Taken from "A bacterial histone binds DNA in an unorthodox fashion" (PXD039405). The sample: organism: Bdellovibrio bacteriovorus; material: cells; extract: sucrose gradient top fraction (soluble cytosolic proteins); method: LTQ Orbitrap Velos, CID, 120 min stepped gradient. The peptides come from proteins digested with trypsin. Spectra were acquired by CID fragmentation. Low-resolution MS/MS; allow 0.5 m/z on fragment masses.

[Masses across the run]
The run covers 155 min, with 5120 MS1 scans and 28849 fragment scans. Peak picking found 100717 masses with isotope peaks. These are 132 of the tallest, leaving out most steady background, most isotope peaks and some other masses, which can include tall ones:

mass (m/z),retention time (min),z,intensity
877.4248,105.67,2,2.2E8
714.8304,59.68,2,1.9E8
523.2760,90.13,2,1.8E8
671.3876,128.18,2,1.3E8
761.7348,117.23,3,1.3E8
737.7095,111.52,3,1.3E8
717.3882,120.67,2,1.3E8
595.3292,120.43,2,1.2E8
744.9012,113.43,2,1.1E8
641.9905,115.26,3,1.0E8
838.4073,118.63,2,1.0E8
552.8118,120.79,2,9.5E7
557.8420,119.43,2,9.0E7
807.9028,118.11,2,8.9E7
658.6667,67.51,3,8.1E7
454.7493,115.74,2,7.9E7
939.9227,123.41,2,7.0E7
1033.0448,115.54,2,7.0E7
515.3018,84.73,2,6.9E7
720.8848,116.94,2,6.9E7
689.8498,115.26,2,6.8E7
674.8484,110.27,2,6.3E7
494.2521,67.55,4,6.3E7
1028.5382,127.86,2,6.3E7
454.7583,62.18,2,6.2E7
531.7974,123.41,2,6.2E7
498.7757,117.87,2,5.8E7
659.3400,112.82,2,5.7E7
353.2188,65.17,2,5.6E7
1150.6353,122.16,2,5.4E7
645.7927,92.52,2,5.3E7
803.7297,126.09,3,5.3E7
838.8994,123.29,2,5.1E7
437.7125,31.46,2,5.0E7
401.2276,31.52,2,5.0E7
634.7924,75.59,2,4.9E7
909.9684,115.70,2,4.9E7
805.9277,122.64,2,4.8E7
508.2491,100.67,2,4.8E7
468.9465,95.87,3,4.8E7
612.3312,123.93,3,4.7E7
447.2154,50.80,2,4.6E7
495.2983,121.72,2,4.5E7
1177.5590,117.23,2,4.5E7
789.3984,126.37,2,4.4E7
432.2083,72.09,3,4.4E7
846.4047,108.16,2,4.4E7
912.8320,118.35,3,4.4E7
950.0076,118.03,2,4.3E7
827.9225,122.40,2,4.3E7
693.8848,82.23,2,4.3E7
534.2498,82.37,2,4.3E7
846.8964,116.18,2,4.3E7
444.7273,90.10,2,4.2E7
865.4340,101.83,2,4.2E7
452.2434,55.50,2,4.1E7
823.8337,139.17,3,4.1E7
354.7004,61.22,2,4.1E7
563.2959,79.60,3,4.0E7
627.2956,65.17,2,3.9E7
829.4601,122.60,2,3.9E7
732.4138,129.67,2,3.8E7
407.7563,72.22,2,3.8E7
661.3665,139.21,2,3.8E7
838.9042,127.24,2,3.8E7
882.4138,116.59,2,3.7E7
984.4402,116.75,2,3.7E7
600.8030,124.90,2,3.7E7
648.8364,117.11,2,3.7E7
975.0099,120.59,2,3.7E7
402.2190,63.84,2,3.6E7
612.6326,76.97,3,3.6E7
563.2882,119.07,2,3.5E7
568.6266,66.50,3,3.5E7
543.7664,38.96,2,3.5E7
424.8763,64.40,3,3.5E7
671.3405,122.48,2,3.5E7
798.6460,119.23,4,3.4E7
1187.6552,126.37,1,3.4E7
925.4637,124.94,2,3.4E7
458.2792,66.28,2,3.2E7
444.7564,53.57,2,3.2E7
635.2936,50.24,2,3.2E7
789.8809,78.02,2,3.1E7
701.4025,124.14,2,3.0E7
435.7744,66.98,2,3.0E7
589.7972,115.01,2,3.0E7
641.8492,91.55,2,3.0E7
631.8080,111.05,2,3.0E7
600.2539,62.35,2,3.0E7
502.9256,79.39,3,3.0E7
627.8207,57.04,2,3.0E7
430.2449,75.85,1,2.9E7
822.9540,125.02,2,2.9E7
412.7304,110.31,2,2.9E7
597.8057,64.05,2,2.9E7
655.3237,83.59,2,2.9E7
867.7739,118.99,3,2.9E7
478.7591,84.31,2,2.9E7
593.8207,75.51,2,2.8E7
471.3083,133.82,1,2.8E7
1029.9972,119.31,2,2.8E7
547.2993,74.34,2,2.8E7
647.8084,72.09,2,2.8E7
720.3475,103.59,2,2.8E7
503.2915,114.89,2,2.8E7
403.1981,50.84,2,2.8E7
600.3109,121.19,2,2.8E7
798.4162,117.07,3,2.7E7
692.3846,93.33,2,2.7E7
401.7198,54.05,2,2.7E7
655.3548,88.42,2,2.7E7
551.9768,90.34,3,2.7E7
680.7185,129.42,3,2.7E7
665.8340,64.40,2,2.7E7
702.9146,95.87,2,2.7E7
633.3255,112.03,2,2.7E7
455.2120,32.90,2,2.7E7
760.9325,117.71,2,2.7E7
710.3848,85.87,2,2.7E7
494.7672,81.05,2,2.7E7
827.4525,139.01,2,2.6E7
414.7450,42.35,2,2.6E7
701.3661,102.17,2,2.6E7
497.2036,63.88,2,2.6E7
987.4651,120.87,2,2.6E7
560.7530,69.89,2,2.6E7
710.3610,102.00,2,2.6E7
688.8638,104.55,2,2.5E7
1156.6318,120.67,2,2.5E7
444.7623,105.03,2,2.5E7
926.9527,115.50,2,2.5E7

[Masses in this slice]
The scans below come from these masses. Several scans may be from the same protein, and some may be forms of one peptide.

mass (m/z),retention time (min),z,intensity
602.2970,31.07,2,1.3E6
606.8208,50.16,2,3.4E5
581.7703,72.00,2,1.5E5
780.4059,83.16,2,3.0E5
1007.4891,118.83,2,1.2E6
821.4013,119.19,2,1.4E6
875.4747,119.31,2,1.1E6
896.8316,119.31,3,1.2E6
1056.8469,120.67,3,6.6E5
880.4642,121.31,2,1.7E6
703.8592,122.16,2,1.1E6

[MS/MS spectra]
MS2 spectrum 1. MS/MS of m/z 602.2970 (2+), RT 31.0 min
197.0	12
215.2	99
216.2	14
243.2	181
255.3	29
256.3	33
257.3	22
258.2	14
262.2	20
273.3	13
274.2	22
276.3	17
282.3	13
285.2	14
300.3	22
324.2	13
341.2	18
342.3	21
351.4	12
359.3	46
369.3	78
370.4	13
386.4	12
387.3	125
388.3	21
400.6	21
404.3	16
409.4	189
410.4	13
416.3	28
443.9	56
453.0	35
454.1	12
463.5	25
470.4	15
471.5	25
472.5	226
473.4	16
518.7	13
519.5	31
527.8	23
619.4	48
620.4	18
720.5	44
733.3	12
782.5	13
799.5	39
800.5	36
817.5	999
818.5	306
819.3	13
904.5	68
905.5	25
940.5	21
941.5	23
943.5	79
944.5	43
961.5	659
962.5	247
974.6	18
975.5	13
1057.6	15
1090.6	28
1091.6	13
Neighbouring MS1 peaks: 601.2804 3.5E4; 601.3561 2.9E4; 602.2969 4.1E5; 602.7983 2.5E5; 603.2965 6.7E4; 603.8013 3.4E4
Peak annotations:
276.3 → y_2
619.4 → y_5
720.5 → y_6
817.5 → y_7
409.4 → y_7++
904.5 → y_8
453.0 → y_8++
961.5 → y_9
1090.6 → y_10
243.2 → b_2
300.3 → b_3
387.3 → b_4
1057.6 → b_10
799.5 → y_7-H2O
943.5 → y_9-H2O
472.5 → y_9-H2O++
369.3 → b_4-H2O
215.2 → a_2
359.3 → a_4
370.4 → b_4-H2O M+1
388.3 → b_4 M+1
620.4 → y_5 M+1
818.5 → y_7 M+1
905.5 → y_8 M+1
962.5 → y_9 M+1
1091.6 → y_10 M+1
Sequence: LEGSPTNTQEK
How sure: confident
Competing matches: none

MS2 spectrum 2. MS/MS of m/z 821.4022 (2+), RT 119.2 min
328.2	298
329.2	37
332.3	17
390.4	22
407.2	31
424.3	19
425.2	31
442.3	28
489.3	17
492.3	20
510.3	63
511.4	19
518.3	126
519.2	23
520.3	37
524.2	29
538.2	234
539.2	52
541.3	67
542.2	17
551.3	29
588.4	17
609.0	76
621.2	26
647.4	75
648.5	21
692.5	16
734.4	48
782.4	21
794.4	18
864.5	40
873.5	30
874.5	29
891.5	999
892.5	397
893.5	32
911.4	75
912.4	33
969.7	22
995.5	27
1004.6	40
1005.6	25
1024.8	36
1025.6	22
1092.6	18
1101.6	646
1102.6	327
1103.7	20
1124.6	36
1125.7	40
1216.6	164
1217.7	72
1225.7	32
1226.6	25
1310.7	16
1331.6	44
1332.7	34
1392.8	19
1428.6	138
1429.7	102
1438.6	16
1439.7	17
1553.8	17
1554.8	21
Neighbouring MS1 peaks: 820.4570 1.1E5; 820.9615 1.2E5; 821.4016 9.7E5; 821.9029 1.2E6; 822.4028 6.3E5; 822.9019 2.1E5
Peak annotations:
332.3 → y_3
518.3 → y_4
647.4 → y_5
794.4 → y_6
891.5 → y_7
1004.6 → y_8
1101.6 → y_9
551.3 → y_9++
1216.6 → y_10
609.0 → y_10++
1331.6 → y_11
1428.6 → y_12
541.3 → b_5
995.5 → b_9
1124.6 → b_10
1438.6 → b_12
873.5 → y_7-H2O
524.2 → b_5-NH3
621.2 → b_6-NH3
734.4 → b_7-NH3
519.2 → y_4 M+1
542.2 → b_5 M+1
648.5 → y_5 M+1
892.5 → y_7 M+1
1005.6 → y_8 M+1
1102.6 → y_9 M+1
1217.7 → y_10 M+1
1332.7 → y_11 M+1
1429.7 → y_12 M+1
1439.7 → b_12 M+1
Sequence: VNPDDPLPFEWQGK
How sure: confident
Competing matches: none

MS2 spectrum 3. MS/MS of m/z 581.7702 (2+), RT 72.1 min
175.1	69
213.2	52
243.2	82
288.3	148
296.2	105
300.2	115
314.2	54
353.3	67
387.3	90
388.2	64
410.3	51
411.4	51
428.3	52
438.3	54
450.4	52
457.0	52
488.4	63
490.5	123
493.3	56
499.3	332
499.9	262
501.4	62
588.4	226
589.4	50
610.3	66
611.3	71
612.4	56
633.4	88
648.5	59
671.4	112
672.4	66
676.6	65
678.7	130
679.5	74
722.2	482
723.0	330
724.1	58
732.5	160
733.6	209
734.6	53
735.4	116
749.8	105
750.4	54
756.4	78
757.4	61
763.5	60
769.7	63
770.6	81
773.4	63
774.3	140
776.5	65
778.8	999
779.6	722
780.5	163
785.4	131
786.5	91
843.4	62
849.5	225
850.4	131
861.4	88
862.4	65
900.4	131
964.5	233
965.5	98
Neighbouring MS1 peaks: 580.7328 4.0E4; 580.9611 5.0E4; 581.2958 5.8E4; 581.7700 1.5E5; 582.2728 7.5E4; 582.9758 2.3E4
Peak annotations:
175.1 → y_1
288.3 → y_2
588.4 → y_4
735.4 → y_5
849.5 → y_6
964.5 → y_7
314.2 → b_3
428.3 → b_4
296.2 → b_3-H2O
410.3 → b_4-H2O
671.4 → b_6-H2O
589.4 → y_4 M+1
850.4 → y_6 M+1
965.5 → y_7 M+1
Sequence: TPDNM[+15.9949]NWLR
How sure: probable
Competing matches: none

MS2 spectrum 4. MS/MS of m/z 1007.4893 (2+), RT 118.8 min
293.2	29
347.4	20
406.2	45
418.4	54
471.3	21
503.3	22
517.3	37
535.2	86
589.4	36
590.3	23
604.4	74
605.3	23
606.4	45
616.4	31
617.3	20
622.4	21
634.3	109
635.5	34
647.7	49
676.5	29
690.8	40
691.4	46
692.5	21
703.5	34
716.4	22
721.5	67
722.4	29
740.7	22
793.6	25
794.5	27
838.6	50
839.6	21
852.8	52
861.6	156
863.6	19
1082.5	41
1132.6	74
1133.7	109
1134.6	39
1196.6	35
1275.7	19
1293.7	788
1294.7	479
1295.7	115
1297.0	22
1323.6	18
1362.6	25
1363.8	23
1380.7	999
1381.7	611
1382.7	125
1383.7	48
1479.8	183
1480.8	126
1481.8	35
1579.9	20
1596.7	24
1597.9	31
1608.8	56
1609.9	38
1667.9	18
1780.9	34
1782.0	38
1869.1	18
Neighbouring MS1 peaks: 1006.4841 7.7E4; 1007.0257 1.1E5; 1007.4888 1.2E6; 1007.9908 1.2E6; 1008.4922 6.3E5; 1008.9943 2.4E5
Peak annotations:
347.4 → y_3
418.4 → y_4
604.4 → y_6
691.4 → y_7
838.6 → y_8
1082.5 → y_10
1196.6 → y_11
1293.7 → y_12
1380.7 → y_13
690.8 → y_13++
1479.8 → y_14
1608.8 → y_15
861.6 → y_16++
293.2 → b_2
406.2 → b_3
535.2 → b_4
634.3 → b_5
721.5 → b_6
1323.6 → b_11
1596.7 → b_14
1667.9 → b_15
1780.9 → b_16
1275.7 → y_12-H2O
1362.6 → y_13-H2O
616.4 → b_5-H2O
703.5 → b_6-H2O
606.4 → a_5
605.3 → y_6 M+1
635.5 → b_5 M+1
692.5 → y_7 M+1
722.4 → b_6 M+1
839.6 → y_8 M+1
1294.7 → y_12 M+1
1363.8 → y_13-H2O M+1
1381.7 → y_13 M+1
1480.8 → y_14 M+1
1609.9 → y_15 M+1
1782.0 → b_16 M+1
Sequence: YELEVSPNEDFSSVALSK
How sure: confident
Competing matches: none

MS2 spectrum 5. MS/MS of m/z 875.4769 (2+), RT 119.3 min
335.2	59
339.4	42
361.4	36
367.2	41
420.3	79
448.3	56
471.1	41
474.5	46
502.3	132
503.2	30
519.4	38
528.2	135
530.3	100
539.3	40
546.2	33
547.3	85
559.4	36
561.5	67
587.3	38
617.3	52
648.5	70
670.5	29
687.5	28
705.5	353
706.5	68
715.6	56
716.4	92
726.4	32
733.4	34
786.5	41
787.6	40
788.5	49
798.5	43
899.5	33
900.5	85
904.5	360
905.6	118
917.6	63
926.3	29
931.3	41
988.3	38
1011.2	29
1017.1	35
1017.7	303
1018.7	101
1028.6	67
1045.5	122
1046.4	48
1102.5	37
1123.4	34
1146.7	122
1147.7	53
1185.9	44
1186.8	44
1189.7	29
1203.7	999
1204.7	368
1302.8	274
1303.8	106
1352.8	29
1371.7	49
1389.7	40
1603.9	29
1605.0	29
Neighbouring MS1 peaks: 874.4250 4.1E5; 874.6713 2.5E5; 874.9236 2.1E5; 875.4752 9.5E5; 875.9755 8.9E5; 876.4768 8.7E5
Peak annotations:
361.4 → y_3
474.5 → y_4
561.5 → y_5
648.5 → y_6
705.5 → y_7
904.5 → y_9
1017.7 → y_10
1146.7 → y_11
1203.7 → y_12
1302.8 → y_13
335.2 → b_3
448.3 → b_4
547.3 → b_5
733.4 → b_7
917.6 → b_9
1045.5 → b_10
1102.5 → b_11
1189.7 → b_12
1389.7 → b_14
1603.9 → b_16
687.5 → y_7-H2O
530.3 → b_5-NH3
587.3 → b_6-NH3
716.4 → b_7-NH3
899.5 → b_9-H2O
900.5 → b_9-NH3
1028.6 → b_10-NH3
1371.7 → b_14-H2O
420.3 → a_4
519.4 → a_5
706.5 → y_7 M+1
905.6 → y_9 M+1
1018.7 → y_10 M+1
1046.4 → b_10 M+1
1147.7 → y_11 M+1
1204.7 → y_12 M+1
1303.8 → y_13 M+1
1605.0 → b_16 M+1
Sequence: YGNLVGELAQGSSLTIK
How sure: confident
Competing matches: none

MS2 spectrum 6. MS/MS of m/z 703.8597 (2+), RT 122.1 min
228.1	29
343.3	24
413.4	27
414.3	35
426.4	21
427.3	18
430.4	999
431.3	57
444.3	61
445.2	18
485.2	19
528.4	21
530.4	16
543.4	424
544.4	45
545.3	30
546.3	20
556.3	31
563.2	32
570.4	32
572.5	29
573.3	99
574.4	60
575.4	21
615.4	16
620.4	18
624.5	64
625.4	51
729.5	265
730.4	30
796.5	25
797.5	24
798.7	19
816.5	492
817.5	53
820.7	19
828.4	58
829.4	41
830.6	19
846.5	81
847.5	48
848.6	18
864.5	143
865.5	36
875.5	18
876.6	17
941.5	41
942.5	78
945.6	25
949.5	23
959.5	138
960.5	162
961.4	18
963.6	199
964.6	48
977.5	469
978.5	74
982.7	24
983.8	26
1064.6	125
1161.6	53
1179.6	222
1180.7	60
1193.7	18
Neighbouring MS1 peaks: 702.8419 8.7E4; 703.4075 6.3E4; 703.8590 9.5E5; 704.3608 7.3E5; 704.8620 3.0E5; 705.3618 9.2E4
Peak annotations:
430.4 → y_4
543.4 → y_5
729.5 → y_6
816.5 → y_7
963.6 → y_8
1064.6 → y_9
1179.6 → y_10
228.1 → b_2
343.3 → b_3
444.3 → b_4
864.5 → b_7
977.5 → b_8
413.4 → y_4-NH3
945.6 → y_8-H2O
1161.6 → y_10-H2O
573.3 → b_5-H2O
846.5 → b_7-H2O
959.5 → b_8-H2O
960.5 → b_8-NH3
949.5 → a_8
431.3 → y_4 M+1
445.2 → b_4 M+1
544.4 → y_5 M+1
730.4 → y_6 M+1
817.5 → y_7 M+1
865.5 → b_7 M+1
961.4 → b_8-NH3 M+1
964.6 → y_8 M+1
978.5 → b_8 M+1
1180.7 → y_10 M+1
Sequence: NLDTFSWLPASR
How sure: confident
Competing matches: none

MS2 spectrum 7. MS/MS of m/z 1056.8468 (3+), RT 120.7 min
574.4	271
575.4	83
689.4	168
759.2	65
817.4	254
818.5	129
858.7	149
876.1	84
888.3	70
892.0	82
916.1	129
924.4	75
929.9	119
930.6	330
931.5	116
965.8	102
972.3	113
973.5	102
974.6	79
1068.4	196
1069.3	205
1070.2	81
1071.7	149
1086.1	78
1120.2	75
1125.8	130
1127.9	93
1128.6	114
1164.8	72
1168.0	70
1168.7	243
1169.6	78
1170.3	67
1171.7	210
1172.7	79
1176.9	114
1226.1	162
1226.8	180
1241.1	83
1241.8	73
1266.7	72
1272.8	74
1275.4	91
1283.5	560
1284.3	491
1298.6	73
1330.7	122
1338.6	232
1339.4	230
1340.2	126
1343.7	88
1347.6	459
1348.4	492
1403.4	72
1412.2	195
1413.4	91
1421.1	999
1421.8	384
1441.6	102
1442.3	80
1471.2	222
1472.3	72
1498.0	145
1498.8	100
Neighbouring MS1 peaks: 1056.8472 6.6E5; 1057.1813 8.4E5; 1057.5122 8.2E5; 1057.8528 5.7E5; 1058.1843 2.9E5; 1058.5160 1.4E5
Peak annotations:
574.4 → y_5
689.4 → y_6
817.4 → y_7
930.6 → y_8
1171.7 → y_10
1272.8 → y_11
1343.7 → y_12
858.7 → y_15++
916.1 → y_16++
1168.7 → y_21++
1226.1 → y_22++
1283.5 → y_23++
1347.6 → y_24++
1421.1 → y_25++
1338.6 → b_12
1120.2 → b_20++
1176.9 → b_21++
1441.6 → b_26++
1498.0 → b_27++
575.4 → y_5 M+1
818.5 → y_7 M+1
931.5 → y_8 M+1
1172.7 → y_10 M+1
1339.4 → b_12 M+1
Sequence: DNVFQNDSIFTGDRSEATIQLQDGTQIR
How sure: confident
Competing matches: none

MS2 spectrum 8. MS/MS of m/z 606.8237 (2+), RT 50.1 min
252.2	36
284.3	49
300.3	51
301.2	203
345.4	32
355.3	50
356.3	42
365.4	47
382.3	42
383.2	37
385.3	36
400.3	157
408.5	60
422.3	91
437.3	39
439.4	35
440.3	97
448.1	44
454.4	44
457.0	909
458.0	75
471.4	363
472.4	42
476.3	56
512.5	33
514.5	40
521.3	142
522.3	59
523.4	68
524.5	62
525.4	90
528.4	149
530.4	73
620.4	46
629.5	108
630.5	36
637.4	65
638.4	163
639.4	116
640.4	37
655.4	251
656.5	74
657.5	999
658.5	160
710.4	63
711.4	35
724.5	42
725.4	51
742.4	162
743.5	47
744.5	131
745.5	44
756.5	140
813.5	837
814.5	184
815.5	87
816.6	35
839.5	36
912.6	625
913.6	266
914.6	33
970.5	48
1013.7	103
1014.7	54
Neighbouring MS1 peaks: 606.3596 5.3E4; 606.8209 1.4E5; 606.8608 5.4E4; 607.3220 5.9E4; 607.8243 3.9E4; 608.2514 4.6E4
Peak annotations:
471.4 → y_4
657.5 → y_6
756.5 → y_7
813.5 → y_8
912.6 → y_9
457.0 → y_9++
521.3 → y_10++
301.2 → b_3
400.3 → b_4
655.4 → b_7
742.4 → b_8
839.5 → b_9
454.4 → y_4-NH3
284.3 → b_3-NH3
382.3 → b_4-H2O
439.4 → b_5-H2O
440.3 → b_5-NH3
637.4 → b_7-H2O
638.4 → b_7-NH3
724.5 → b_8-H2O
725.4 → b_8-NH3
528.4 → a_6
472.4 → y_4 M+1
656.5 → b_7 M+1
658.5 → y_6 M+1
743.5 → b_8 M+1
814.5 → y_8 M+1
913.6 → y_9 M+1
Sequence: NGEVGVVSPAQR
How sure: confident
Competing matches: none

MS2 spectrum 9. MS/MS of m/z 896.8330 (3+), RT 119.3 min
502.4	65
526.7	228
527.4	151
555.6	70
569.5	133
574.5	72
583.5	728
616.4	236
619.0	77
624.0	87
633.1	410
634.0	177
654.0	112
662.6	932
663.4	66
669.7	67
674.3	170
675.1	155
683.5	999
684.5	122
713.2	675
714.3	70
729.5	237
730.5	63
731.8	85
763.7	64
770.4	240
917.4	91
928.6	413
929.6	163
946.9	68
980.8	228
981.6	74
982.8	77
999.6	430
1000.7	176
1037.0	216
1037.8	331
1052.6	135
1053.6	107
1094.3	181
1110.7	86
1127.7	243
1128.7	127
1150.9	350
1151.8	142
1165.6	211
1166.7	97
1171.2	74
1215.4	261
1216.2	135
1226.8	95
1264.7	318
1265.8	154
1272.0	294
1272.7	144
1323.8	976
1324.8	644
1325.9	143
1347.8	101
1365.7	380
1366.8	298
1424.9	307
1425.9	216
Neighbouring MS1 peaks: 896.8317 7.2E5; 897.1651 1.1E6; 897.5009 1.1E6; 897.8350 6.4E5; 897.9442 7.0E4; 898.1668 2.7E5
Peak annotations:
502.4 → y_4
616.4 → y_5
729.5 → y_6
928.6 → y_8
999.6 → y_9
1127.7 → y_10
1226.8 → y_11
1323.8 → y_12
662.6 → y_12++
1424.9 → y_13
713.2 → y_13++
1171.2 → y_22++
770.4 → b_7
1052.6 → b_10
526.7 → b_10++
1165.6 → b_11
583.5 → b_11++
1264.7 → b_12
633.1 → b_12++
1365.7 → b_13
683.5 → b_13++
731.8 → b_14++
980.8 → b_19++
1037.0 → b_20++
1094.3 → b_21++
1150.9 → b_22++
1215.4 → b_23++
1272.0 → b_24++
1110.7 → y_10-NH3
624.0 → b_12-H2O++
730.5 → y_6 M+1
929.6 → y_8 M+1
1000.7 → y_9 M+1
1053.6 → b_10 M+1
1128.7 → y_10 M+1
1166.7 → b_11 M+1
1265.8 → b_12 M+1
1324.8 → y_12 M+1
1366.8 → b_13 M+1
1425.9 → y_13 M+1
Sequence: M[+15.9949]SITHLAGPQIVTPVQAAQINLELK
How sure: confident
Competing matches: none

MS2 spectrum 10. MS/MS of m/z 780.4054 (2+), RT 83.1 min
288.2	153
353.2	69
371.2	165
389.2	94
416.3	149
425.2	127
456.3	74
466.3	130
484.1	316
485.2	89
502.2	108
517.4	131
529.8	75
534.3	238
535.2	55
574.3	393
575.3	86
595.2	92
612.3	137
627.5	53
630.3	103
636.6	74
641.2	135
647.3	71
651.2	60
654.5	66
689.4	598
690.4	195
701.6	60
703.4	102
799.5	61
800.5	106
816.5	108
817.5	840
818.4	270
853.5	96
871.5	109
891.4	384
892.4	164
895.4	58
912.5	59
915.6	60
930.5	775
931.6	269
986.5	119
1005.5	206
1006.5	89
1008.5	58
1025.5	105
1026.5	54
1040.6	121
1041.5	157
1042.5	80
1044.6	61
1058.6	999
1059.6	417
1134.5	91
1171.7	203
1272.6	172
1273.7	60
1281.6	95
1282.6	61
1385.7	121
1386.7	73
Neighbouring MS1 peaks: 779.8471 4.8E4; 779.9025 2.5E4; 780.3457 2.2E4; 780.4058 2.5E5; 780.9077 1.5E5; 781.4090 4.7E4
Relative to scan 7, this peptide measures about 1608.72 Da lighter. Shared peaks include that scan's y_5, y_6, y_7, y_8 and y_10.
Peak annotations:
416.3 → y_3
517.4 → y_4
574.3 → y_5
689.4 → y_6
817.5 → y_7
930.5 → y_8
1058.6 → y_9
529.8 → y_9++
1171.7 → y_10
389.2 → b_4
502.2 → b_5
630.3 → b_6
871.5 → b_8
986.5 → b_9
1385.7 → b_13
799.5 → y_7-H2O
800.5 → y_7-NH3
912.5 → y_8-H2O
1040.6 → y_9-H2O
1041.5 → y_9-NH3
371.2 → b_4-H2O
484.1 → b_5-H2O
612.3 → b_6-H2O
853.5 → b_8-H2O
1025.5 → b_10-H2O
288.2 → y_2 or b_3
1272.6 → b_12 or y_11
485.2 → b_5-H2O M+1
575.3 → y_5 M+1
690.4 → y_6 M+1
818.4 → y_7 M+1
931.6 → y_8 M+1
1042.5 → y_9-NH3 M+1
1059.6 → y_9 M+1
1386.7 → b_13 M+1
Sequence: SEATIQLQDGTQIR
How sure: confident
Competing matches: none

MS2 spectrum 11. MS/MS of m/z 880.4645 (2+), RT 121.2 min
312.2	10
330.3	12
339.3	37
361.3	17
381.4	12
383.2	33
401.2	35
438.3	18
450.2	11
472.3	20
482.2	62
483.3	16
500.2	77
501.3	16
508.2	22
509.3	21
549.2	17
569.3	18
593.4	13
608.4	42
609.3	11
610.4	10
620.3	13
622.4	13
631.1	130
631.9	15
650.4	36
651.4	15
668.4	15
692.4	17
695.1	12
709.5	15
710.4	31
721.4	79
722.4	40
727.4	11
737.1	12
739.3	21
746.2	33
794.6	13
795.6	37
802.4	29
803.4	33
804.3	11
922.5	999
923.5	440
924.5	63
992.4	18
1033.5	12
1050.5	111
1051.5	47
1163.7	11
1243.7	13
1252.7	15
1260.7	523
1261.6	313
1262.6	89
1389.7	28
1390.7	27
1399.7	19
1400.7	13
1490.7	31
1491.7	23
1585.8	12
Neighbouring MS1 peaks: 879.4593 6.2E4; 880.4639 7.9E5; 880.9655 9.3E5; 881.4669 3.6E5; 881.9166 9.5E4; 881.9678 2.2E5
Peak annotations:
508.2 → y_3
922.5 → y_7
1050.5 → y_8
1260.7 → y_10
631.1 → y_10++
1389.7 → y_11
1490.7 → y_12
795.6 → y_13++
500.2 → b_5
710.4 → b_7
1399.7 → b_13
1585.8 → b_14
482.2 → b_5-H2O
472.3 → a_5
483.3 → b_5-H2O M+1
501.3 → b_5 M+1
923.5 → y_7 M+1
1051.5 → y_8 M+1
1261.6 → y_10 M+1
1390.7 → y_11 M+1
1400.7 → b_13 M+1
1491.7 → y_12 M+1
Sequence: VAVTEPLQPGPYFWR
How sure: confident
Competing matches: none

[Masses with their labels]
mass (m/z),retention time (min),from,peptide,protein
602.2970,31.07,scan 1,LEGSPTNTQEK,FecR protein domain-containing protein (Q6MKI5)
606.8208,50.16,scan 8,NGEVGVVSPAQR,FecR protein domain-containing protein (Q6MKI5)
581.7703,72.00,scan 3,TPDNM[+15.9949]NWLR,FecR protein domain-containing protein (Q6MKI5)
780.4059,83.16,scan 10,SEATIQLQDGTQIR,FecR protein domain-containing protein (Q6MKI5)
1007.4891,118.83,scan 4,YELEVSPNEDFSSVALSK,FecR protein domain-containing protein (Q6MKI5)
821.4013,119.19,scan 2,VNPDDPLPFEWQGK,FecR protein domain-containing protein (Q6MKI5)
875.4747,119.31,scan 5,YGNLVGELAQGSSLTIK,FecR protein domain-containing protein (Q6MKI5)
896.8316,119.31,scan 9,M[+15.9949]SITHLAGPQIVTPVQAAQINLELK,FecR protein domain-containing protein (Q6MKI5)
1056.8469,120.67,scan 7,DNVFQNDSIFTGDRSEATIQLQDGTQIR,FecR protein domain-containing protein (Q6MKI5)
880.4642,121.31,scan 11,VAVTEPLQPGPYFWR,FecR protein domain-containing protein (Q6MKI5)
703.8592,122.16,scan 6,NLDTFSWLPASR,FecR protein domain-containing protein (Q6MKI5)

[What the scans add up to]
- Scans 1, 2, 3, 4, 5, 6, 7, 8, 9, 10 and 11: 11 peptides of FecR protein domain-containing protein (Bd2405, Q6MKI5). These scans cover residues 58-69, 71-98, 120-136, 144-154, 215-237, 243-260, 267-281 and 288-324 of its 722 residues.